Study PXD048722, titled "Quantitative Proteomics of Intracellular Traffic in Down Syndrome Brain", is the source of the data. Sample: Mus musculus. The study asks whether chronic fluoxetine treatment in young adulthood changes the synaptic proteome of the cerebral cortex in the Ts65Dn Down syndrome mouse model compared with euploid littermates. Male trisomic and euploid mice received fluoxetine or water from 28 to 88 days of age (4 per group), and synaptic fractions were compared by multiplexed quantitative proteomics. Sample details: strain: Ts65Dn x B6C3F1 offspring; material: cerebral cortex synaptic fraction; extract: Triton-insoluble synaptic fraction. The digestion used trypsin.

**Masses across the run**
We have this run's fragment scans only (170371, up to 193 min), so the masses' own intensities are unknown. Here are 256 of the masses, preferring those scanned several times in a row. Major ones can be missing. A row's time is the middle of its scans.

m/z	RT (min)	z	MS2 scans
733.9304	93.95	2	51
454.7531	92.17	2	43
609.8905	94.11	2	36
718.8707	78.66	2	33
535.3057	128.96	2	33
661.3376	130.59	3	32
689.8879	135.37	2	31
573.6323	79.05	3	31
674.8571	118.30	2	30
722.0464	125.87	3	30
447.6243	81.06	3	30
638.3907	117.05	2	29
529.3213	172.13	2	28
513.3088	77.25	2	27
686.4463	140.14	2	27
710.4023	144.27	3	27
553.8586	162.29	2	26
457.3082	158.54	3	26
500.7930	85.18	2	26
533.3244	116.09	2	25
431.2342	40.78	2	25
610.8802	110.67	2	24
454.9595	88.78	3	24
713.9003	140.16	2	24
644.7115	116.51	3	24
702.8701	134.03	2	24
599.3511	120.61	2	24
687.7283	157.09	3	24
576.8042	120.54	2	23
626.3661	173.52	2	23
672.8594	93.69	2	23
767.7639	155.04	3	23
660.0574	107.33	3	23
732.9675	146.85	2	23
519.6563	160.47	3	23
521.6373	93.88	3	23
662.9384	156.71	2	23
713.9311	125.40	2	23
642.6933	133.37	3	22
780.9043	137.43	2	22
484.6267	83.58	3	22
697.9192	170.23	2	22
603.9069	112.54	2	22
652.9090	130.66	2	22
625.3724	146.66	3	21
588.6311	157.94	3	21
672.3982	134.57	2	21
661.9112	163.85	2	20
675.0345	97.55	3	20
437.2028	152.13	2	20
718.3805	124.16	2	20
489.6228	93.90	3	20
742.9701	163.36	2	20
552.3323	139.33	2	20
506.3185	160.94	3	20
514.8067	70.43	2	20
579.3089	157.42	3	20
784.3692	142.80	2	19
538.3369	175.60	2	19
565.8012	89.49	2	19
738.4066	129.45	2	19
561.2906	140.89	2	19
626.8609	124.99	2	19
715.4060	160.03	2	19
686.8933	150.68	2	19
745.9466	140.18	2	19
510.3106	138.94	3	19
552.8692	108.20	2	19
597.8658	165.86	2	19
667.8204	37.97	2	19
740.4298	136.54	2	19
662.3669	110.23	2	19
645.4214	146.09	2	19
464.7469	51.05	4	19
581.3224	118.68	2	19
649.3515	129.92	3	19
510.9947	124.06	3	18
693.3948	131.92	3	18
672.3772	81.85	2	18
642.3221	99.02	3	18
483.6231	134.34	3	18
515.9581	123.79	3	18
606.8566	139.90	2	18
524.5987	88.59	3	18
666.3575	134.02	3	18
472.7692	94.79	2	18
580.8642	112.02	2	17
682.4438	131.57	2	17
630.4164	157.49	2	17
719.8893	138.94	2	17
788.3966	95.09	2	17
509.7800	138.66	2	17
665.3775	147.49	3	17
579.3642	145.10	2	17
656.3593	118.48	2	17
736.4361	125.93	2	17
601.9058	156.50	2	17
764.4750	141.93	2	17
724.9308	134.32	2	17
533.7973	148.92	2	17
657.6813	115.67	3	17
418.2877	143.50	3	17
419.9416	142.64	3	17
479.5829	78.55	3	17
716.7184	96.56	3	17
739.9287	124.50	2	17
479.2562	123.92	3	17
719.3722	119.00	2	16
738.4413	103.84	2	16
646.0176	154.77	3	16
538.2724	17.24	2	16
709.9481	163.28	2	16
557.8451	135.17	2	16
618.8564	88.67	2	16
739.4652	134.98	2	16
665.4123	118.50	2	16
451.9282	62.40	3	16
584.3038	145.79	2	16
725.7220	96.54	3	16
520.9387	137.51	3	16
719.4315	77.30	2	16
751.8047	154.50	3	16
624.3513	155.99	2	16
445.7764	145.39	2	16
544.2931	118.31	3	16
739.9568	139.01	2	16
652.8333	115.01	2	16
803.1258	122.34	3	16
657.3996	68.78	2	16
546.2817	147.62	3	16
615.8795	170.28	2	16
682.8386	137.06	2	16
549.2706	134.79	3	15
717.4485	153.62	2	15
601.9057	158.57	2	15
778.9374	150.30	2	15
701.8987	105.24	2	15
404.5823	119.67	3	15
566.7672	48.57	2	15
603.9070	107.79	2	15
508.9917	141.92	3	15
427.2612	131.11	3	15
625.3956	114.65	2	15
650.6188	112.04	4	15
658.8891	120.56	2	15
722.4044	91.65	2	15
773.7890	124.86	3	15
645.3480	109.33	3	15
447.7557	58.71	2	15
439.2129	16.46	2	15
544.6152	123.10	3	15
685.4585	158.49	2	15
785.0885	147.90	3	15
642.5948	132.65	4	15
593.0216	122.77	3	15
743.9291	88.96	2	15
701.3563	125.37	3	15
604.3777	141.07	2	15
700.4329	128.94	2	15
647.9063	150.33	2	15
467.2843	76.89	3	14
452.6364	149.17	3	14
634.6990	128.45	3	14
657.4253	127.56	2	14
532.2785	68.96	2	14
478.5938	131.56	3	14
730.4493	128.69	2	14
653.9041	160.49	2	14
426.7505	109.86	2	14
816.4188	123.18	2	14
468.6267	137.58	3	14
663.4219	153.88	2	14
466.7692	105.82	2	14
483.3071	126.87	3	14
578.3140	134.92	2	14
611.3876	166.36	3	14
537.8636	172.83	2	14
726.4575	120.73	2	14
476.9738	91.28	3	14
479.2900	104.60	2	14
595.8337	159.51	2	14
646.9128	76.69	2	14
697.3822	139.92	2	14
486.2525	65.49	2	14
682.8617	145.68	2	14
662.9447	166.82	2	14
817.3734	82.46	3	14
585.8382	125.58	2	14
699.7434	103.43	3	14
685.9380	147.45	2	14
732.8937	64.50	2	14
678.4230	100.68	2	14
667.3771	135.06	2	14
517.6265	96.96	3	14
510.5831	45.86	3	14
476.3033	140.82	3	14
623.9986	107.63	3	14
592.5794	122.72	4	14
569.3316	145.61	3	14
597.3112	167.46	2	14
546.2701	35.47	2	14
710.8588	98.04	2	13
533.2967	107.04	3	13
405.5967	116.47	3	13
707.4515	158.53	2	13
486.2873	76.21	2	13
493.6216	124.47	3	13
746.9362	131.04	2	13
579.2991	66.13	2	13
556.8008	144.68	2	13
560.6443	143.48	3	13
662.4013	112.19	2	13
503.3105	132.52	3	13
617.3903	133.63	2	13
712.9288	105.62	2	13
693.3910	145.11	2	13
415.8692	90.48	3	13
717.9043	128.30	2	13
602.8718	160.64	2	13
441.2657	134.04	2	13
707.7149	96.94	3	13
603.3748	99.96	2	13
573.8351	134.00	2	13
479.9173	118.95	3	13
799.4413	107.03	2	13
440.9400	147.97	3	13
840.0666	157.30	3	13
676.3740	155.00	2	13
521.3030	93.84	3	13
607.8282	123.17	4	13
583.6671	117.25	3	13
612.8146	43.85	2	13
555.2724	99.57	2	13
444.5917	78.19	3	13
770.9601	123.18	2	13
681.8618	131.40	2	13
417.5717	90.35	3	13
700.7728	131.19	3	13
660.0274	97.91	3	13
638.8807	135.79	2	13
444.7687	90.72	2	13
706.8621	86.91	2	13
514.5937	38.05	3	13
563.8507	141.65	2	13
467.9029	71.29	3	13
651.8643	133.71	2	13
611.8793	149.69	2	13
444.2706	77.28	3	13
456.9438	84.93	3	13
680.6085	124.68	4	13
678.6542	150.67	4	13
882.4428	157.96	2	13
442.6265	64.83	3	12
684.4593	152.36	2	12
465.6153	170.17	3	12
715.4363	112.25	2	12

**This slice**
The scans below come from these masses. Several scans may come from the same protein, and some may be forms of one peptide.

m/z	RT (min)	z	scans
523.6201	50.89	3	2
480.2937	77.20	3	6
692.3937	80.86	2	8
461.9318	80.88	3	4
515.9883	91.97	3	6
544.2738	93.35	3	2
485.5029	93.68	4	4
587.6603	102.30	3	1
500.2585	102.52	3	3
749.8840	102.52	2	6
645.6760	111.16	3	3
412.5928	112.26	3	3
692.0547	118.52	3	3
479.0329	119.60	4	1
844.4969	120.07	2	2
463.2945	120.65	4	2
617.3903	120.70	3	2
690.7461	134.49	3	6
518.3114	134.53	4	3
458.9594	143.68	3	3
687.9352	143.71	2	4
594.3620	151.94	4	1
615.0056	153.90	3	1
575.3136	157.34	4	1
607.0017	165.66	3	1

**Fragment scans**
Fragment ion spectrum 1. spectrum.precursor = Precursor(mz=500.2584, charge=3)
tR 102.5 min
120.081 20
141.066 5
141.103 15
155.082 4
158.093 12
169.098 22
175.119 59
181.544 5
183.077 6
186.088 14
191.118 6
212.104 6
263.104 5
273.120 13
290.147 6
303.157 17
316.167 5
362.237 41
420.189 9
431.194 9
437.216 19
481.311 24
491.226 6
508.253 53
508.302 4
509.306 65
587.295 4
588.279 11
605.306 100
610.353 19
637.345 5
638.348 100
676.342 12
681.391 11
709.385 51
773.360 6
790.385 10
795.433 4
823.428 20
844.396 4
Putative peptide: (tmtpro)-GFEANAPAFDR - 99%
Source protein: Synaptojanin-1 (Synj1, Q8CHC4)
Explained peaks: y5 = 605.306; b3 = 638.348; b2 = 509.306; y1 = 175.119; y4 = 508.253; b4 = 709.385; b1 = 362.237; a2 = 481.311; int AP = 169.098; Imm-F = 120.081; b5 = 823.428; y3 = 437.216; a3 = 610.353; y5 2+ = 303.157; int AP-CO = 141.103; int AN = 186.088; y2-NH3 = 273.120; y1-NH3 = 158.093; y6 = 676.342; y5-NH3 = 588.279; a4 = 681.391; y7 = 790.385; int PAFD = 431.194; y3-NH3 = 420.189; y4-NH3 = 491.226; y2 = 290.147; y7-NH3 = 773.360; int FD = 263.104; int PAF = 316.167; y5-H2O = 587.295; a5 = 795.433; y8-NH3 = 844.396

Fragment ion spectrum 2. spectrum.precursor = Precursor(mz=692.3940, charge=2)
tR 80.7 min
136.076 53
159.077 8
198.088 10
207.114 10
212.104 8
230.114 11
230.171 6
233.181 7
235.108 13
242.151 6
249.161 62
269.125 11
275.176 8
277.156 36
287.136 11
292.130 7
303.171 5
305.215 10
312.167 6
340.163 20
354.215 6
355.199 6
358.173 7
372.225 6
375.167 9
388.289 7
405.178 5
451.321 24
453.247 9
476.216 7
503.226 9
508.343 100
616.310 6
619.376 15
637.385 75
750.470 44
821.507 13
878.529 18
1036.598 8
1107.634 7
Putative peptide: IYAGTGALEGK(tmtpro) - 99%
Source protein: Synaptojanin-1 (Synj1, Q8CHC4)
Explained peaks: y2 = 508.343; y3 = 637.385; a2 = 249.161; Imm-Y = 136.076; y4 = 750.470; b2 = 277.156; y1 = 451.321; y6 = 878.529; y3-H2O = 619.376; int YA = 235.108; y5 = 821.507; int AGT = 230.114; int AGTG = 287.136; int YA-CO = 207.114; intact tag = 305.215; int AGT-H2O = 212.104; y8 = 1036.598; int GT = 159.077; y9 = 1107.634; int YAG = 292.130; int GAL = 242.151; b7-H2O = 616.310

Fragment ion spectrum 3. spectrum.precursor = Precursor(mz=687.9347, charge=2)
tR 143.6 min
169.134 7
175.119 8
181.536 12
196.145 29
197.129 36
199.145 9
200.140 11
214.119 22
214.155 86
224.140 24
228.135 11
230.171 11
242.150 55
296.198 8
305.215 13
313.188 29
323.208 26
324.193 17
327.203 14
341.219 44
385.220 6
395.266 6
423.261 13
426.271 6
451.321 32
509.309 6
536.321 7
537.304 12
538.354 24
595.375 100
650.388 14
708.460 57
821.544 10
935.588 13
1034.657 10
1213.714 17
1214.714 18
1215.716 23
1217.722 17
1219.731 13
Putative peptide: QIVVNLLGSK(tmtpro) - 99%
Source protein: Synaptojanin-1 (Synj1, Q8CHC4)
Explained peaks: y3 = 595.375; a2 = 214.155; y4 = 708.460; b2 = 242.150; b3 = 341.219; y1 = 451.321; int VVN = 313.188; b3-H2O = 323.208; y2 = 538.354; b2-H2O = 224.140; int VN = 214.119; b3-NH3 = 324.193; int VNL = 327.203; b6-NH3 = 650.388; y6 = 935.588; intact tag = 305.215; b4-NH3 = 423.261; b5-NH3 = 537.304; int NL-CO = 200.140; int NL = 228.135; y5 = 821.544; y7 = 1034.657; int VV = 199.145; b5-H2O = 536.321; int IVVN = 426.271

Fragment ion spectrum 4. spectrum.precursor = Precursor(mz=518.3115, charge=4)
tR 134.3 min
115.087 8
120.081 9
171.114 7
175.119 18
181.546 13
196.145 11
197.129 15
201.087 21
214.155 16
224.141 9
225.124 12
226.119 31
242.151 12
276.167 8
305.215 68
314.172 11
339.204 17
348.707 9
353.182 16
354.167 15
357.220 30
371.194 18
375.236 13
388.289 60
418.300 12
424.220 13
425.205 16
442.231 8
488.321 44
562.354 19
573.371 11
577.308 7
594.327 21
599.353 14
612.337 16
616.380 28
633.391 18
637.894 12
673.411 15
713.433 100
Putative peptide: QLEALGLAEK(tmtpro)PQLVTR - 99%
Source protein: Synaptojanin-1 (Synj1, Q8CHC4)
Explained peaks: y6 = 713.433; intact tag = 305.215; y4 = 488.321; int PQ = 226.119; y6 2+ = 357.220; y5 = 616.380; b6-H2O = 594.327; int EA = 201.087; int EK(tmtpro) = 562.354; int AEK(tmtpro) = 633.391; b3 = 371.194; y1 = 175.119; int PQL = 339.204; b4-NH3 = 425.205; b3-H2O = 353.182; a2 = 214.155; b6 = 612.337; b3-NH3 = 354.167; y9 2+ = 673.411; y5-NH3 = 599.353; b4-H2O = 424.220; y3 = 375.236; y8 2+ = 637.894; b2 = 242.151; b2-NH3 = 225.124; y7 2+ = 573.371; int LEA = 314.172; y6-NH3 2+ = 348.707; b2-H2O = 224.141; y2 = 276.167; b4 = 442.231; int LG = 171.114

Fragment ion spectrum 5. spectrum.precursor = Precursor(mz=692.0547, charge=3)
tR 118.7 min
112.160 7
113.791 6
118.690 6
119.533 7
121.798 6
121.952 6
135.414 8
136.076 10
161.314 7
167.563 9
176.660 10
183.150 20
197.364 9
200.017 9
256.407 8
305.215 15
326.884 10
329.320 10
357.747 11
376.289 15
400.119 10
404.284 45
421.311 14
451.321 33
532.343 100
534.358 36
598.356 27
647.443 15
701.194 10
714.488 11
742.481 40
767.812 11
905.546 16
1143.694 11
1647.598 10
Putative peptide: (tmtpro)-VQPIYGGTNEIM(ox)K(tmtpro) - 99%
Source protein: Long-chain specific acyl-CoA dehydrogenase, mitochondrial (Acadl, P51174)
Explained peaks: b2 = 532.343; b1 = 404.284; b4 = 742.481; y2-CH4SO = 534.358; y1 = 451.321; y2 = 598.356; b5 = 905.546; a1 = 376.289; intact tag = 305.215; y3-CH4SO = 647.443; a4 = 714.488; Imm-Y = 136.076

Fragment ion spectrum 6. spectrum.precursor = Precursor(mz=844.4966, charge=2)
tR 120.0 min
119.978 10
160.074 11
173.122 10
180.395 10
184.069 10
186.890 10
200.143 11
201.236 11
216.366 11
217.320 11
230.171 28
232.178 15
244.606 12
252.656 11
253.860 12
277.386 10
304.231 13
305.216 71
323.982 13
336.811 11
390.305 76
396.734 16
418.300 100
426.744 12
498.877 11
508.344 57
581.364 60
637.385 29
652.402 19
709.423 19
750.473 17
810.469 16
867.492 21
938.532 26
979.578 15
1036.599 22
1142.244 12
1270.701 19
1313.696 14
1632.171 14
Relative to scan 2, this peptide measures about 304.21 Da heavier. Recurring here: that scan's y2, y3, y4 and y8. Moved by the same mass: scan 2's b2 to 581.364.
Putative peptide: (tmtpro)-IYAGTGALEGK(tmtpro) - 99%
Source protein: Synaptojanin-1 (Synj1, Q8CHC4)
Explained peaks: b1 = 418.300; a1 = 390.305; intact tag = 305.216; b2 = 581.364; y2 = 508.344; y3 = 637.385; b7 = 938.532; y8 = 1036.599; b6 = 867.492; y10 = 1270.701; b4 = 709.423; b3 = 652.402; y4 = 750.473; b5 = 810.469; y7 = 979.578

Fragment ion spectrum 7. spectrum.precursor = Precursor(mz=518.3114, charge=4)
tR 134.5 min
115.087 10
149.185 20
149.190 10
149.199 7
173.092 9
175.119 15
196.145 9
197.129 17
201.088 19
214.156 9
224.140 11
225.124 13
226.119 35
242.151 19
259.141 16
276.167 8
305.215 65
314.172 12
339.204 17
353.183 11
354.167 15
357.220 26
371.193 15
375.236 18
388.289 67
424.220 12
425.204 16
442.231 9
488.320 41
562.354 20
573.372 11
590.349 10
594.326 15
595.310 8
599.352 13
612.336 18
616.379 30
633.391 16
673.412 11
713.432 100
The same precursor as scan 4 and at about the same time. Recurring here: scan 4's y2, y3, y4, y5, y6, y6 2+, y7 2+ and y9 2+.
Putative peptide: QLEALGLAEK(tmtpro)PQLVTR - 99%
Source protein: Synaptojanin-1 (Synj1, Q8CHC4)
Explained peaks: y6 = 713.432; intact tag = 305.215; y4 = 488.320; int PQ = 226.119; y5 = 616.379; y6 2+ = 357.220; int EK(tmtpro) = 562.354; b2 = 242.151; int EA = 201.088; b6 = 612.336; y3 = 375.236; int PQL = 339.204; b4-NH3 = 425.204; y2-NH3 = 259.141; int AEK(tmtpro) = 633.391; b3 = 371.193; b6-H2O = 594.326; b3-NH3 = 354.167; y1 = 175.119; y5-NH3 = 599.352; b2-NH3 = 225.124; b4-H2O = 424.220; int LEA = 314.172; y9 2+ = 673.412; b3-H2O = 353.183; b2-H2O = 224.140; y7 2+ = 573.372; b4 = 442.231; a2 = 214.156; int EA-CO = 173.092; b6-NH3 = 595.310; y2 = 276.167

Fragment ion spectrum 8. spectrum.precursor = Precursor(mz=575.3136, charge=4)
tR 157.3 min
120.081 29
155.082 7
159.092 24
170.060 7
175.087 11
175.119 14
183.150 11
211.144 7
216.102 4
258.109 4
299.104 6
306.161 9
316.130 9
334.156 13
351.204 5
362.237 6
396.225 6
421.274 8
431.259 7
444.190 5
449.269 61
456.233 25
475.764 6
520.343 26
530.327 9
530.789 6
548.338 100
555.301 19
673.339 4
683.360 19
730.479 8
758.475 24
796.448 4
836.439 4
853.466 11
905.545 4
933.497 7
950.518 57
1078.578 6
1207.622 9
Putative peptide: (tmtpro)-GSVPLFWEQPGLQVGSHR - 99%
Source protein: Synaptojanin-1 (Synj1, Q8CHC4)
Explained peaks: b3 = 548.338; b2 = 449.269; y9 = 950.518; Imm-F = 120.081; a3 = 520.343; y4 = 456.233; Imm-W = 159.092; b5 = 758.475; y5 = 555.301; y6 = 683.360; y1 = 175.119; int FW = 334.156; int PL-CO = 183.150; y8 = 853.466; b3-H2O = 530.327; int FW-CO = 306.161; int WE = 316.130; y11 = 1207.622; a5 = 730.479; a2 = 421.274; int PL = 211.144; int PG = 155.082; b2-H2O = 431.259; y9-NH3 = 933.497; y10 = 1078.578; b1 = 362.237; y10-H2O 2+ = 530.789; int QPGL = 396.225; y9 2+ = 475.764; int WEQ = 444.190; y7 = 796.448; b6 = 905.545; int PLFWE = 673.339; int EQ = 258.109; y8-NH3 = 836.439

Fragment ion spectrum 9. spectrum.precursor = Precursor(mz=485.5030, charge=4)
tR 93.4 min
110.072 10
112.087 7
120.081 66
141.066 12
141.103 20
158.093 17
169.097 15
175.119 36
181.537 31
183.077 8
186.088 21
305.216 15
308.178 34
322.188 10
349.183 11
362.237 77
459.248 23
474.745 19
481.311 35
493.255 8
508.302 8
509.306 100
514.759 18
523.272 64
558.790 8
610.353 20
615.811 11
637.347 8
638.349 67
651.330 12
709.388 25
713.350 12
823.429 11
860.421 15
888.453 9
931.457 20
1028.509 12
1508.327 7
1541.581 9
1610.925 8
Compared with scan 1, the neutral mass is about 440.23 Da heavier. The peaks in common include scan 1's b1, b2, b3, b4, b5 and y1. Moved by the same mass, divided by the ion's charge: scan 1's y5 2+ to 523.272 (y8 2+ here).
Putative peptide: (tmtpro)-GFEANAPAFDRHFR - 99%
Source protein: Synaptojanin-1 (Synj1, Q8CHC4)
Explained peaks: b2 = 509.306; b1 = 362.237; b3 = 638.349; Imm-F = 120.081; y8 2+ = 523.272; y1 = 175.119; a2 = 481.311; y4 2+ = 308.178; b4 = 709.388; y3 = 459.248; int AN = 186.088; y7-NH3 = 931.457; int AP-CO = 141.103; a3 = 610.353; y7 2+ = 474.745; y8-NH3 2+ = 514.759; y1-NH3 = 158.093; intact tag = 305.216; y6-NH3 = 860.421; int AP = 169.097; y11 2+ = 651.330; y8-NH3 = 1028.509; y5-NH3 = 713.350; y8 3+ = 349.183; y10 2+ = 615.811; b5 = 823.429; y2 = 322.188; Imm-H = 110.072; y9 2+ = 558.790; Imm-R-NH3 = 112.087

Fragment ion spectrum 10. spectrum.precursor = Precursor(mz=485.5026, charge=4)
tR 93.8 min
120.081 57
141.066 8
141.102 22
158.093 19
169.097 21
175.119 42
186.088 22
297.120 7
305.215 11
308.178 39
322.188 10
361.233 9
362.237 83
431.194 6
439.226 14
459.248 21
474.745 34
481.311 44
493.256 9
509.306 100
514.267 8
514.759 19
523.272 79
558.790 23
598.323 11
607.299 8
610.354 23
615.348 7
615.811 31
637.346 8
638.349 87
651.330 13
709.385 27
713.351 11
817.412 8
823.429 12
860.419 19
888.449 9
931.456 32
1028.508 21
The same precursor as scan 9 and at about the same time. Recurring here: scan 9's y2, y3, y4 2+, y7 2+, y8 2+, y9 2+, y10 2+ and y11 2+.
Putative peptide: (tmtpro)-GFEANAPAFDRHFR - 99%
Source protein: Synaptojanin-1 (Synj1, Q8CHC4)
Explained peaks: b2 = 509.306; b3 = 638.349; b1 = 362.237; y8 2+ = 523.272; Imm-F = 120.081; a2 = 481.311; y1 = 175.119; y4 2+ = 308.178; y7 2+ = 474.745; y7-NH3 = 931.456; y10 2+ = 615.811; b4 = 709.385; a3 = 610.354; y9 2+ = 558.790; int AN = 186.088; int AP-CO = 141.102; y3 = 459.248; int AP = 169.097; y8-NH3 = 1028.508; y1-NH3 = 158.093; y6-NH3 = 860.419; y8-NH3 2+ = 514.759; y6 2+ = 439.226; y11 2+ = 651.330; b5 = 823.429; y4-NH3 = 598.323; y5-NH3 = 713.351; intact tag = 305.215; y2 = 322.188; y10-NH3 2+ = 607.299; y8-H2O 2+ = 514.267; y4 = 615.348; int PAFD = 431.194

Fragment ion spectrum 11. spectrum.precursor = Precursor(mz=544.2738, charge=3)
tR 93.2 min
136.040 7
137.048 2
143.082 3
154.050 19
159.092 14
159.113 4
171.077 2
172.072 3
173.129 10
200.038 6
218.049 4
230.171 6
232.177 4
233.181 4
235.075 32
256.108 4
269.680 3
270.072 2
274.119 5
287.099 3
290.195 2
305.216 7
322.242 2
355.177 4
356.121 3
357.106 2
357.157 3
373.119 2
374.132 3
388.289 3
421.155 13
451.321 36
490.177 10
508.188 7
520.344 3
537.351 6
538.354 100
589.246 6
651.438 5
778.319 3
Putative peptide: SM(ox)WSVNGDSISK(tmtpro) - 99%
Source protein: Synaptojanin-1 (Synj1, Q8CHC4)
Explained peaks: y2 = 538.354; y1 = 451.321; b2 = 235.075; Imm-W = 159.092; b3 = 421.155; b4-H2O = 490.177; b4 = 508.188; intact tag = 305.216; b5-H2O = 589.246; y3 = 651.438; int WS = 274.119; int WS-H2O = 256.108; int NG = 172.072; int NGD = 287.099; y2-H2O = 520.344; b3-CH4SO = 357.157; int NGDS = 374.132; b7 = 778.319; y2 2+ = 269.680; b2-CH4SO = 171.077

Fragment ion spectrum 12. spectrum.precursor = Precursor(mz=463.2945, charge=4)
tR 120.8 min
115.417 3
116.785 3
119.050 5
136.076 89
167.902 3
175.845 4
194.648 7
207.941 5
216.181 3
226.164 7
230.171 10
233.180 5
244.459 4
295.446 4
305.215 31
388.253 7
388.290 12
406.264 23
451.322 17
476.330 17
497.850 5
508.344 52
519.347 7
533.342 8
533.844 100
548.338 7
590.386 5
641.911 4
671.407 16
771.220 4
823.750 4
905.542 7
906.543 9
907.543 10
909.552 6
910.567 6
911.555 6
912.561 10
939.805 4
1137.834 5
Putative peptide: (tmtpro)-TLK(tmtpro)DLYGK(tmtpro) - 99%
Source protein: Synaptojanin-1 (Synj1, Q8CHC4)
Explained peaks: b4 2+ = 533.844; Imm-Y = 136.076; y2 = 508.344; intact tag = 305.215; b1 = 406.264; y1 = 451.322; b3 2+ = 476.330; y3 = 671.407; b2 = 519.347; int K(tmtpro)D = 548.338; y1 2+ = 226.164; b5 2+ = 590.386

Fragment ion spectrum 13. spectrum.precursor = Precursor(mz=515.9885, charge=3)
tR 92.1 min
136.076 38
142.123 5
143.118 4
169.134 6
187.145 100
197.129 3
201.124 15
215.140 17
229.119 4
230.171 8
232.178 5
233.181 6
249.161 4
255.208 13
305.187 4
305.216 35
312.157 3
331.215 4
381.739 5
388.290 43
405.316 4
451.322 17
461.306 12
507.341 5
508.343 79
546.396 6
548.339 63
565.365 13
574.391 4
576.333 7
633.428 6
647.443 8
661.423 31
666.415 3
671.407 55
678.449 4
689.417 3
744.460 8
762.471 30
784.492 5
Compared with scan 12, the neutral mass is about 304.21 Da lighter. The peaks in common include scan 12's y1, y2 and y3. Moved by the same mass, divided by the ion's charge: scan 12's b2 to 215.140, b4 2+ to 381.739.
Putative peptide: TLK(tmtpro)DLYGK(tmtpro) - 99%
Source protein: Synaptojanin-1 (Synj1, Q8CHC4)
Explained peaks: a2 = 187.145; y2 = 508.343; int K(tmtpro)D = 548.339; y3 = 671.407; Imm-Y = 136.076; intact tag = 305.216; int LK(tmtpro)D = 661.423; b4 = 762.471; y1 = 451.322; b2 = 215.140; int DL-CO = 201.124; b4-H2O = 744.460; b3 = 647.443; int LK(tmtpro) = 546.396; b4 2+ = 381.739; y4 = 784.492; int DL = 229.119; y6 2+ = 666.415; b2-H2O = 197.129

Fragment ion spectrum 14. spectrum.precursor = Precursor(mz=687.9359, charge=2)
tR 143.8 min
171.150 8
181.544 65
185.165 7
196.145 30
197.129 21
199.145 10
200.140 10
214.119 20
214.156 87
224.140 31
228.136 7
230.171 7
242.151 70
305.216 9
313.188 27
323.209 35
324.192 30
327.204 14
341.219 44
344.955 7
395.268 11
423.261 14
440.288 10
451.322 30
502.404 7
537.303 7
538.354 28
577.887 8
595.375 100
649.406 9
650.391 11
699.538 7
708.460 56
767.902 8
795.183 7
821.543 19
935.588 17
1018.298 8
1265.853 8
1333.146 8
Same precursor as scan 3 and at about the same time. The peaks in common include scan 3's b2, b3, y1, y2, y3, y4, y5 and y6.
Putative peptide: QIVVNLLGSK(tmtpro) - 99%
Source protein: Synaptojanin-1 (Synj1, Q8CHC4)
Explained peaks: y3 = 595.375; a2 = 214.156; b2 = 242.151; y4 = 708.460; b3 = 341.219; b3-H2O = 323.209; b2-H2O = 224.140; y1 = 451.322; b3-NH3 = 324.192; y2 = 538.354; int VVN = 313.188; int VN = 214.119; y5 = 821.543; y6 = 935.588; int VNL = 327.204; b4-NH3 = 423.261; b6-NH3 = 650.391; int VV = 199.145; int NL-CO = 200.140; b4 = 440.288; intact tag = 305.216; b6-H2O = 649.406; int VV-CO = 171.150; b5-NH3 = 537.303; int NL = 228.136

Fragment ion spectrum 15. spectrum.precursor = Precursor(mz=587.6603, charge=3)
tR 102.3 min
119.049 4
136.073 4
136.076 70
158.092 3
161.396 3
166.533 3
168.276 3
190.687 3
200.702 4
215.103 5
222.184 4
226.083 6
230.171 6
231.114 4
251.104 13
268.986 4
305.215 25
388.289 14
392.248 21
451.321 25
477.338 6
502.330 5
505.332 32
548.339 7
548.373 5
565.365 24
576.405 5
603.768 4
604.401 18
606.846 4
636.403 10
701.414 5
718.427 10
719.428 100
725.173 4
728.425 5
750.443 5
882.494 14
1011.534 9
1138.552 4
Putative peptide: (tmtpro)-SLVDYENANK(tmtpro) - 99%
Source protein: Sorting nexin-6 (Snx6, Q6P8X1)
Explained peaks: b4 = 719.428; Imm-Y = 136.076; b2 = 505.332; y1 = 451.321; intact tag = 305.215; y2 = 565.365; b1 = 392.248; b3 = 604.401; b5 = 882.494; y3 = 636.403; b6 = 1011.534; y2-NH3 = 548.339; a2 = 477.338; b4-H2O = 701.414; int VD = 215.103; y4 = 750.443; a3 = 576.405

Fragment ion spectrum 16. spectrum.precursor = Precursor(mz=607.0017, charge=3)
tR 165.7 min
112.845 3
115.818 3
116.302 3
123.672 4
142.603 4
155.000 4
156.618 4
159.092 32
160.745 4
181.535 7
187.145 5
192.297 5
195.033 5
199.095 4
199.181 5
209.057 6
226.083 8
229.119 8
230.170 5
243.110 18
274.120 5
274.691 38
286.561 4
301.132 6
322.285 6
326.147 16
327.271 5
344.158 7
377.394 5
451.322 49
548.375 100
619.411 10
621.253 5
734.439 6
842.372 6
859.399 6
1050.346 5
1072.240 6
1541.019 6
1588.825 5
Putative peptide: NQTLTDWLLDAPK(tmtpro) - 99%
Source protein: Synaptojanin-1 (Synj1, Q8CHC4)
Explained peaks: y2 = 548.375; y1 = 451.322; y2 2+ = 274.691; Imm-W = 159.092; b2 = 243.110; b3-H2O = 326.147; y3 = 619.411; b2-NH3 = 226.083; int LD = 229.119; b3 = 344.158; y4 = 734.439; b7 = 859.399; b7-NH3 = 842.372

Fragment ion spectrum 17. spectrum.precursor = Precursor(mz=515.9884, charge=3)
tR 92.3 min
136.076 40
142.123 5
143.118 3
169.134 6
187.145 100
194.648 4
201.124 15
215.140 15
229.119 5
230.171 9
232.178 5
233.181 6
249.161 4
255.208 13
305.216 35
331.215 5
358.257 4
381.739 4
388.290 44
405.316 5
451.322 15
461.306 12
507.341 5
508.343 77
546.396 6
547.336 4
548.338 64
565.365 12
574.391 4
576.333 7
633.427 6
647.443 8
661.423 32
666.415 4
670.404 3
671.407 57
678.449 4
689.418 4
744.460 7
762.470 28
Same precursor as scan 13 and at about the same time. Recurring here: that scan's b2, b3, b4, b4 2+, y1, y2, y3 and y6 2+.
Putative peptide: TLK(tmtpro)DLYGK(tmtpro) - 99%
Source protein: Synaptojanin-1 (Synj1, Q8CHC4)
Explained peaks: a2 = 187.145; y2 = 508.343; int K(tmtpro)D = 548.338; y3 = 671.407; Imm-Y = 136.076; intact tag = 305.216; int LK(tmtpro)D = 661.423; b4 = 762.470; int DL-CO = 201.124; b2 = 215.140; y1 = 451.322; b3 = 647.443; b4-H2O = 744.460; int LK(tmtpro) = 546.396; int DL = 229.119; b4 2+ = 381.739; y6 2+ = 666.415

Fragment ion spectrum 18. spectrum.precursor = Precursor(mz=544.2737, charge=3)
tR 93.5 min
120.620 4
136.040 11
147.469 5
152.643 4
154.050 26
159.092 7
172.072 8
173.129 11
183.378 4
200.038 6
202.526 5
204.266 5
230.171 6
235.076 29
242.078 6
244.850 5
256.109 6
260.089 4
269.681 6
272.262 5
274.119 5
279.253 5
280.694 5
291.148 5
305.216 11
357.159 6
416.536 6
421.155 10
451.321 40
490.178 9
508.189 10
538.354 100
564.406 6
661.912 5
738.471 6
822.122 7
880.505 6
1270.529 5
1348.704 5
The same precursor as scan 11 and at about the same time. Shared peaks include that scan's b2, b3, b4, y1, y2 and y2 2+.
Putative peptide: SM(ox)WSVNGDSISK(tmtpro) - 99%
Source protein: Synaptojanin-1 (Synj1, Q8CHC4)
Explained peaks: y2 = 538.354; y1 = 451.321; b2 = 235.076; intact tag = 305.216; b3 = 421.155; b4 = 508.189; b4-H2O = 490.178; int NG = 172.072; Imm-W = 159.092; y4 = 738.471; int GDS-H2O = 242.078; y2 2+ = 269.681; int WS-H2O = 256.109; b3-CH4SO = 357.159; int WS = 274.119; int GDS = 260.089

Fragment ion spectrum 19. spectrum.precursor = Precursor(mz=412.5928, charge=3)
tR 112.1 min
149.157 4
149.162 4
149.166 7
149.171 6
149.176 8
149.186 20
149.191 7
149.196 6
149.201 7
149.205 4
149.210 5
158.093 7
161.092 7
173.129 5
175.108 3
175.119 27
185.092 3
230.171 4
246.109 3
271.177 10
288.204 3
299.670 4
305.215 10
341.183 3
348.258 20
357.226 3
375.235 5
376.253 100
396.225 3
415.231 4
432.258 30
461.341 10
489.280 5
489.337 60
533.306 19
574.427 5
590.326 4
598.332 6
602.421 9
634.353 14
Putative peptide: (tmtpro)-ALLTTGSLR - 99%
Source protein: Synaptojanin-1 (Synj1, Q8CHC4)
Explained peaks: b1 = 376.253; b2 = 489.337; y4 = 432.258; y1 = 175.119; a1 = 348.258; y5 = 533.306; y6 = 634.353; intact tag = 305.215; y2-NH3 = 271.177; a2 = 461.341; b3 = 602.421; y1-NH3 = 158.093; a3 = 574.427; y3 = 375.235; y4-NH3 = 415.231; y2 = 288.204; int TGS = 246.109; y3-H2O = 357.226

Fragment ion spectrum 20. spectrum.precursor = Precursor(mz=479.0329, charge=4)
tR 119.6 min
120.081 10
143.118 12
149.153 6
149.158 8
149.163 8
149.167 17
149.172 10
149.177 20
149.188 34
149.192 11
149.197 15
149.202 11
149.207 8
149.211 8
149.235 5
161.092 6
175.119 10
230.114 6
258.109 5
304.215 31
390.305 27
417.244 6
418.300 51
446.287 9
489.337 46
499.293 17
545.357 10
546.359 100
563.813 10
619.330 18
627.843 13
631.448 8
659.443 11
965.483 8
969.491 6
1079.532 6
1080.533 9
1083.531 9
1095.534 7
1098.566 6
Putative peptide: (tmtpro)-LAGIQEFQDK(tmtpro)R - 99%
Source protein: Synaptojanin-1 (Synj1, Q8CHC4)
Explained peaks: b3 = 546.359; b1 = 418.300; b2 = 489.337; y2 2+ = 304.215; a1 = 390.305; y7-NH3 2+ = 619.330; y5 2+ = 499.293; y7 2+ = 627.843; b4 = 659.443; Imm-F = 120.081; y6 2+ = 563.813; y1 = 175.119; a4 = 631.448; int QE-CO = 230.114; y4-NH3 2+ = 417.244; int QE = 258.109

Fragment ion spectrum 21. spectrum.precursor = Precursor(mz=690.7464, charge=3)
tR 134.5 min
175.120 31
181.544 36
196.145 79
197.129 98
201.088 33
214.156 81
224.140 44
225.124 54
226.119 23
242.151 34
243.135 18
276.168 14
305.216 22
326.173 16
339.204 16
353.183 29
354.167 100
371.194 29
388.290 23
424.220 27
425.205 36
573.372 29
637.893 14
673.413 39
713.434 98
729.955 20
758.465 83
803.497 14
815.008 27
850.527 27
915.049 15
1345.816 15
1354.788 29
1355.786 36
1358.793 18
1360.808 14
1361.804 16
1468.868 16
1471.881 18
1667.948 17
The same neutral mass as scan 4, at another charge and at about the same time. Recurring here: that scan's b2, b3, y1, y2, y6, y7 2+, y8 2+ and y9 2+.
Putative peptide: QLEALGLAEK(tmtpro)PQLVTR - 99%
Source protein: Synaptojanin-1 (Synj1, Q8CHC4)
Explained peaks: b3-NH3 = 354.167; y6 = 713.434; y11 2+ = 758.465; a2 = 214.156; b2-NH3 = 225.124; b2-H2O = 224.140; y9 2+ = 673.413; b4-NH3 = 425.205; b2 = 242.151; int EA = 201.088; y1 = 175.120; y7 2+ = 573.372; b3-H2O = 353.183; b3 = 371.194; b4-H2O = 424.220; y12 2+ = 815.008; y13 2+ = 850.527; int PQ = 226.119; intact tag = 305.216; y10 2+ = 729.955; int LE = 243.135; int PQL = 339.204; y9 = 1345.816; y14 2+ = 915.049; y2 = 276.168; y8 2+ = 637.893

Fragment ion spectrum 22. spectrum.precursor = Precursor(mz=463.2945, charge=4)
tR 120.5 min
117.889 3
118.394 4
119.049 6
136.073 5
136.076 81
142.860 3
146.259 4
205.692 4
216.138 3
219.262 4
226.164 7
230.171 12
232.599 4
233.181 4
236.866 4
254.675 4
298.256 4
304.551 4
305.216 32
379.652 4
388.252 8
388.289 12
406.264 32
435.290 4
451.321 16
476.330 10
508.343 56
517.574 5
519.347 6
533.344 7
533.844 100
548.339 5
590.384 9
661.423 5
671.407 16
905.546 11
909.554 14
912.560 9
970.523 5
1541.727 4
Same precursor as scan 12 and at about the same time. Recurring here: that scan's b2, b3 2+, b4 2+, b5 2+, y1, y1 2+, y2 and y3.
Putative peptide: (tmtpro)-TLK(tmtpro)DLYGK(tmtpro) - 99%
Source protein: Synaptojanin-1 (Synj1, Q8CHC4)
Explained peaks: b4 2+ = 533.844; Imm-Y = 136.076; y2 = 508.343; b1 = 406.264; intact tag = 305.216; y1 = 451.321; y3 = 671.407; b3 2+ = 476.330; b5 2+ = 590.384; y1 2+ = 226.164; b2 = 519.347; int K(tmtpro)D = 548.339; int LK(tmtpro)D = 661.423; y2 2+ = 254.675

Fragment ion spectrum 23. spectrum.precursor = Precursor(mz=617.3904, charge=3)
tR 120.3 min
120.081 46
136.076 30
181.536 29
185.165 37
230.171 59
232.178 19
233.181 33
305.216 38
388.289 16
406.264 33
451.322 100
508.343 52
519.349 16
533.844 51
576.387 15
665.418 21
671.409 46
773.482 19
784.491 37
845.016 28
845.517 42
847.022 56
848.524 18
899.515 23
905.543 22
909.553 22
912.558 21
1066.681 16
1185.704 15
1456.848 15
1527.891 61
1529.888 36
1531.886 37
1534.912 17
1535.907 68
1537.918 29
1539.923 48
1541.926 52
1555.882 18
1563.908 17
Same neutral mass as scan 12, in a different charge state and at about the same time. Shared peaks include that scan's b1, b2, b4 2+, y1, y2 and y3.
Putative peptide: (tmtpro)-TLK(tmtpro)DLYGK(tmtpro) - 99%
Source protein: Synaptojanin-1 (Synj1, Q8CHC4)
Explained peaks: y1 = 451.322; y2 = 508.343; b4 2+ = 533.844; y3 = 671.409; intact tag = 305.216; y4 = 784.491; b1 = 406.264; Imm-Y = 136.076; y5 = 899.515; b4 = 1066.681; b2 = 519.349

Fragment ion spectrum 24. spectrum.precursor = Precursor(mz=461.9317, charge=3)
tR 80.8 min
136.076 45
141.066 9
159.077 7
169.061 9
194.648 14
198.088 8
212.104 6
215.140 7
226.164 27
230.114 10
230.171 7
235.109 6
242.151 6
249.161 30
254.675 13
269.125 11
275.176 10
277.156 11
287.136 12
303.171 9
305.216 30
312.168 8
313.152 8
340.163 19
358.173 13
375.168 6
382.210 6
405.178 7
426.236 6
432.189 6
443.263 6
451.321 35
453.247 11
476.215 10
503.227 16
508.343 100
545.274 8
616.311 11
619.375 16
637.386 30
Same neutral mass as scan 2, in a different charge state and at about the same time. Shared peaks include that scan's b2, y1, y2 and y3.
Putative peptide: IYAGTGALEGK(tmtpro) - 60% or something else - 40%
Source protein: Synaptojanin-1 (Synj1, Q8CHC4), if the peptide is right
Explained peaks: y2 = 508.343; Imm-Y = 136.076; y1 = 451.321; y3 = 637.386; a2 = 249.161; intact tag = 305.216; y1 2+ = 226.164; y3-H2O = 619.375; y2 2+ = 254.675; int AGTG = 287.136; b2 = 277.156; b7-H2O = 616.311; int AGT = 230.114; int GT-H2O = 141.066; b6-H2O = 545.274; int GT = 159.077; int AGT-H2O = 212.104; int YA = 235.109; int GAL = 242.151

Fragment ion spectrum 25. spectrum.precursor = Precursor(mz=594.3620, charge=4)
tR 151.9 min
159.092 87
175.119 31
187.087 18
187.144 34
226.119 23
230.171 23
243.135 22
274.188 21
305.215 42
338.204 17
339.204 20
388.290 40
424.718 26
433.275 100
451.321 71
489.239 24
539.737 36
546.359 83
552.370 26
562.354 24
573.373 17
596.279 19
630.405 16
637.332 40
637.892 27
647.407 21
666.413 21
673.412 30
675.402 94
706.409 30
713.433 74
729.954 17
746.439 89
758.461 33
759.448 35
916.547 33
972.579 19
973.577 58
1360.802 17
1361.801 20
Compared with scan 21, this peptide measures about 304.20 Da heavier. Recurring here: scan 21's y1, y6, y7 2+, y8 2+, y9 2+, y10 2+ and y11 2+. Shifted by that mass: that scan's b2 to 546.359, b3 to 675.402.
Putative peptide: (tmtpro)-QLEALGLAEK(tmtpro)PQLVTR - 99%
Source protein: Synaptojanin-1 (Synj1, Q8CHC4)
Explained peaks: b1 = 433.275; b3 = 675.402; b4 = 746.439; b2 = 546.359; y6 = 713.433; intact tag = 305.215; y11 2+ = 758.461; b6 = 916.547; y1 = 175.119; y9 2+ = 673.412; y8 2+ = 637.892; int EK(tmtpro) = 562.354; int PQ = 226.119; int LE = 243.135; a3 = 647.407; int PQL = 339.204; y10 2+ = 729.954; y7 2+ = 573.373

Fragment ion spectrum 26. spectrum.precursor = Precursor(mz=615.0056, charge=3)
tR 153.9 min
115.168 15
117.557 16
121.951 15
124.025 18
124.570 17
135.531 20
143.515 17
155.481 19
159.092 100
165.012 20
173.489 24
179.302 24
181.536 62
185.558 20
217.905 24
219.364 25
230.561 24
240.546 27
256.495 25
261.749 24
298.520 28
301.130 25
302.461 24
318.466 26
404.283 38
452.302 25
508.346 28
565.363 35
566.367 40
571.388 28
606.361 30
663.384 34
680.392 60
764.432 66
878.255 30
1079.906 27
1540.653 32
Putative peptide: (tmtpro)-VCVGTWNVN(deam)GGK(tmtpro) - 90%
Source protein: Synaptojanin-1 (Synj1, Q8CHC4)
Explained peaks: Imm-W = 159.092; b5 = 764.432; y4 = 680.392; b1 = 404.283; y3 = 565.363; b4 = 663.384; b3 = 606.361; y2 = 508.346

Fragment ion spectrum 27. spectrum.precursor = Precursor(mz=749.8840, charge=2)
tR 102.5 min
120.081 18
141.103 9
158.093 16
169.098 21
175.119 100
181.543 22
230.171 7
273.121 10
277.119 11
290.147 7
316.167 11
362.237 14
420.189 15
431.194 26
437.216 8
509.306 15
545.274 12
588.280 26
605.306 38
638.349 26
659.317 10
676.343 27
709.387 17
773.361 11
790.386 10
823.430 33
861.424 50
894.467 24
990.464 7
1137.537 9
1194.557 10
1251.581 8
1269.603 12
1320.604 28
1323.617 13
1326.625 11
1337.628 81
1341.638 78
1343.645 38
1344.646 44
Same neutral mass as scan 1, in a different charge state and at about the same time. The peaks in common include scan 1's b4, b5, y1, y2, y3, y5, y6 and y7.
Putative peptide: (tmtpro)-GFEANAPAFDR - 99%
Source protein: Synaptojanin-1 (Synj1, Q8CHC4)
Explained peaks: y1 = 175.119; y8 = 861.424; y5 = 605.306; b5 = 823.430; y6 = 676.343; int PAFD = 431.194; y5-NH3 = 588.280; b3 = 638.349; b6 = 894.467; int AP = 169.098; Imm-F = 120.081; b4 = 709.387; y1-NH3 = 158.093; b2 = 509.306; y3-NH3 = 420.189; b1 = 362.237; y7-NH3 = 773.361; int PAF = 316.167; int FE = 277.119; y6-NH3 = 659.317; y2-NH3 = 273.121; y7 = 790.386; int AP-CO = 141.103; y10 = 1137.537; y3 = 437.216; y9 = 990.464; y2 = 290.147

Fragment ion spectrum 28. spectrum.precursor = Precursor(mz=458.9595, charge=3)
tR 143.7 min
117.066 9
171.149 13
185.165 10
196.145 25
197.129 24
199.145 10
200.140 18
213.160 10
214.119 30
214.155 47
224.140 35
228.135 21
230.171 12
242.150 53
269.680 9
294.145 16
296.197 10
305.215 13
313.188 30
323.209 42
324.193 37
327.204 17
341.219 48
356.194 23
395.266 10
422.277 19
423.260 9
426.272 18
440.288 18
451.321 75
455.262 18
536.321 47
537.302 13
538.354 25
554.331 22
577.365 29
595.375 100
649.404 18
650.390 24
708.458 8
Same neutral mass as scan 14, in a different charge state and at about the same time. Recurring here: that scan's b2, b3, b4, y1, y2, y3 and y4.
Putative peptide: QIVVNLLGSK(tmtpro) - 99%
Source protein: Synaptojanin-1 (Synj1, Q8CHC4)
Explained peaks: y3 = 595.375; y1 = 451.321; b2 = 242.150; b3 = 341.219; a2 = 214.155; b5-H2O = 536.321; b3-H2O = 323.209; b3-NH3 = 324.193; b2-H2O = 224.140; int VN = 214.119; int VVN = 313.188; y3-H2O = 577.365; y2 = 538.354; b6-NH3 = 650.390; b5 = 554.331; int NL = 228.135; b4-H2O = 422.277; b6-H2O = 649.404; int NL-CO = 200.140; int IVVN = 426.272; b4 = 440.288; int VNL = 327.204; intact tag = 305.215; b5-NH3 = 537.302; int VV-CO = 171.149; int IV = 213.160; int IV-CO = 185.165; int VV = 199.145; y2 2+ = 269.680; b4-NH3 = 423.260; y4 = 708.458

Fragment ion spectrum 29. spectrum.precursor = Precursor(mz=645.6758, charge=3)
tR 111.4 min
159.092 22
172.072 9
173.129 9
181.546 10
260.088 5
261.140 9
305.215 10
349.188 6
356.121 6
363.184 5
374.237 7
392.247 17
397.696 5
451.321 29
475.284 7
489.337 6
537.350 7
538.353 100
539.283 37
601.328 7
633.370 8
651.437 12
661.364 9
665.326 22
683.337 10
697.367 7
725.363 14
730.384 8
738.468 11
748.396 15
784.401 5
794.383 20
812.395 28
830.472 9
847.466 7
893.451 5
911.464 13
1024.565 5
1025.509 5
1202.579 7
Compared with scan 11, this peptide measures about 304.21 Da heavier. The peaks in common include that scan's y1, y2 and y3. Moved by the same mass: that scan's b2 to 539.283, b3 to 725.363, b4 to 812.395.
Putative peptide: (tmtpro)-SM(ox)WSVNGDSISK(tmtpro) - 99%
Source protein: Synaptojanin-1 (Synj1, Q8CHC4)
Explained peaks: y2 = 538.353; b2 = 539.283; y1 = 451.321; b4 = 812.395; Imm-W = 159.092; b4-H2O = 794.383; b1 = 392.247; b4-CH4SO = 748.396; b3 = 725.363; b5 = 911.464; y3 = 651.437; y4 = 738.468; intact tag = 305.215; b3-CH4SO = 661.364; int NG = 172.072; b2-CH4SO = 475.284; b5-CH4SO = 847.466; a3 = 697.367; a4 = 784.401; b6 = 1025.509; int GDS = 260.088; b5-H2O = 893.451; y7 = 1024.565

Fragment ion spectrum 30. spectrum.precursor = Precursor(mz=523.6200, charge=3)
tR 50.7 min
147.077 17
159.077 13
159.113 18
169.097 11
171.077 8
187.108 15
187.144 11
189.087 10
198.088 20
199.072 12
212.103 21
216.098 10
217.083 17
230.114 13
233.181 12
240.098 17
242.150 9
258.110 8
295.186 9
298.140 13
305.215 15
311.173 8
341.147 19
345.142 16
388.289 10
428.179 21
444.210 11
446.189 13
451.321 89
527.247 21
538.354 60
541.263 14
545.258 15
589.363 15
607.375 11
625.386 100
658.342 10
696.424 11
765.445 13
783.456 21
Putative peptide: VSEQTLQSASSK(tmtpro) - 99%
Source protein: Synaptojanin-1 (Synj1, Q8CHC4)
Explained peaks: y3 = 625.386; y1 = 451.321; y2 = 538.354; int QT-H2O = 212.103; b5-H2O = 527.247; y5 = 783.456; int QS-H2O = 198.088; a2 = 159.113; int EQ-H2O = 240.098; int SE = 217.083; int SEQ = 345.142; b5 = 545.258; b2 = 187.108; intact tag = 305.215; y5-H2O = 765.445; int SA = 159.077; b3-H2O = 298.140; int QT = 230.114; int SEQT = 446.189; int SE-H2O = 199.072; b4 = 444.210; y4 = 696.424; y3-H2O = 607.375; b2-H2O = 169.097; int SE-CO = 189.087; b6 = 658.342; int QS = 216.098; int LQ = 242.150; int EQ = 258.110

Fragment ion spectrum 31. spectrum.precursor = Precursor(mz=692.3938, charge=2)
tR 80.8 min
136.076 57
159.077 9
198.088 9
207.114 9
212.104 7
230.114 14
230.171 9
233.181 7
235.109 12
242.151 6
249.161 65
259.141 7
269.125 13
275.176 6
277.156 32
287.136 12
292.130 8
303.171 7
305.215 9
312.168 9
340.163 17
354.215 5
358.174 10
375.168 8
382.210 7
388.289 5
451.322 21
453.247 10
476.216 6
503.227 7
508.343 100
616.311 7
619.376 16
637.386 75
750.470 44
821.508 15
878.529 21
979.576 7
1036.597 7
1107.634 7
The same precursor as scan 2 and at about the same time. The peaks in common include that scan's y1, y2, y3, y4, y5, y6, y8 and y9.
Putative peptide: IYAGTGALEGK(tmtpro) - 99%
Source protein: Synaptojanin-1 (Synj1, Q8CHC4)
Explained peaks: y2 = 508.343; y3 = 637.386; a2 = 249.161; Imm-Y = 136.076; y4 = 750.470; b2 = 277.156; y1 = 451.322; y6 = 878.529; y3-H2O = 619.376; y5 = 821.508; int AGT = 230.114; int AGTG = 287.136; int YA = 235.109; int YA-CO = 207.114; int GT = 159.077; intact tag = 305.215; int YAG = 292.130; y8 = 1036.597; int AGT-H2O = 212.104; y7 = 979.576; y9 = 1107.634; b7-H2O = 616.311; int GAL = 242.151

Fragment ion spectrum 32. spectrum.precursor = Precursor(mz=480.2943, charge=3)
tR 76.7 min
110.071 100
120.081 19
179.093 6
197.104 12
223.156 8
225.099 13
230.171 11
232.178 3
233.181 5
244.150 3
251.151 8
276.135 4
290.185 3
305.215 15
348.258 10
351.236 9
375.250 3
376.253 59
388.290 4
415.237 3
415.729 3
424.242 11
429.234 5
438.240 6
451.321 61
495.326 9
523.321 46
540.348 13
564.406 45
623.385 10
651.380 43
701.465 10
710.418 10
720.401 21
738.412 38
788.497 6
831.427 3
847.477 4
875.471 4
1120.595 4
Putative peptide: (tmtpro)-AFQSHLK(tmtpro) - 99%
Source protein: Synaptojanin-1 (Synj1, Q8CHC4)
Explained peaks: Imm-H = 110.071; y1 = 451.321; b1 = 376.253; b2 = 523.321; y2 = 564.406; b3 = 651.380; b4 = 738.412; b4-H2O = 720.401; Imm-F = 120.081; intact tag = 305.215; int SH = 225.099; int SH-CO = 197.104; a3 = 623.385; y3 = 701.465; a1 = 348.258; a4 = 710.418; a2 = 495.326; y3 2+ = 351.236; int HL-CO = 223.156; int HL = 251.151; y4 = 788.497; b5 2+ = 438.240; b5-H2O 2+ = 429.234; int FQ = 276.135; a5 = 847.477; b5 = 875.471

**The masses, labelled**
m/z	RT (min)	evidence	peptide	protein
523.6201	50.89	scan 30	VSEQTLQSASSK(tmtpro)	Synj1
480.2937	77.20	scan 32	(tmtpro)-AFQSHLK(tmtpro)	Synj1
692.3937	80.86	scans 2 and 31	IYAGTGALEGK(tmtpro)	Synj1
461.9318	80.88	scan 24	IYAGTGALEGK(tmtpro) (uncertain)	Synj1, if the peptide is right
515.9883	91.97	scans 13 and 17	TLK(tmtpro)DLYGK(tmtpro)	Synj1
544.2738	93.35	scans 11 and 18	SM(ox)WSVNGDSISK(tmtpro)	Synj1
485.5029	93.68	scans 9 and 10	(tmtpro)-GFEANAPAFDRHFR	Synj1
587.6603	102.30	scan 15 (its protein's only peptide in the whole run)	(tmtpro)-SLVDYENANK(tmtpro)	Snx6 (rests on one peptide)
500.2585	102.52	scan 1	(tmtpro)-GFEANAPAFDR	Synj1
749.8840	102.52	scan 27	(tmtpro)-GFEANAPAFDR	Synj1
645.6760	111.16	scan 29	(tmtpro)-SM(ox)WSVNGDSISK(tmtpro)	Synj1
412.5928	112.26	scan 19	(tmtpro)-ALLTTGSLR	Synj1
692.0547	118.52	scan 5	(tmtpro)-VQPIYGGTNEIM(ox)K(tmtpro)	Acadl
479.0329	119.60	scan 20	(tmtpro)-LAGIQEFQDK(tmtpro)R	Synj1
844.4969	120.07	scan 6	(tmtpro)-IYAGTGALEGK(tmtpro)	Synj1
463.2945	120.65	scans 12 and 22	(tmtpro)-TLK(tmtpro)DLYGK(tmtpro)	Synj1
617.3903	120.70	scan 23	(tmtpro)-TLK(tmtpro)DLYGK(tmtpro)	Synj1
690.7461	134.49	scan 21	QLEALGLAEK(tmtpro)PQLVTR	Synj1
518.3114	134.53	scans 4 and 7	QLEALGLAEK(tmtpro)PQLVTR	Synj1
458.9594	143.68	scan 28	QIVVNLLGSK(tmtpro)	Synj1
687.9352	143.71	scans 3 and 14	QIVVNLLGSK(tmtpro)	Synj1
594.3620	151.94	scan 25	(tmtpro)-QLEALGLAEK(tmtpro)PQLVTR	Synj1
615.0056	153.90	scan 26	(tmtpro)-VCVGTWNVN(deam)GGK(tmtpro)	Synj1
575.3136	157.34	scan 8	(tmtpro)-GSVPLFWEQPGLQVGSHR	Synj1
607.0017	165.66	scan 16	NQTLTDWLLDAPK(tmtpro)	Synj1

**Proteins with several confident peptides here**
- Scans 1, 2, 3, 4, 6, 7, 8, 9, 10, 11, 12, 13, 14, 16, 17, 18, 19, 20, 21, 22, 23, 25, 26, 27, 28, 29, 30, 31 and 32: 14 peptides of Synaptojanin-1 (Synj1, Q8CHC4). These scans cover residues 251-268, 274-305, 314-320, 405-420, 427-449, 495-515, 535-546 and 555-578 of its 1574 residues. Scan 24 may belong here too.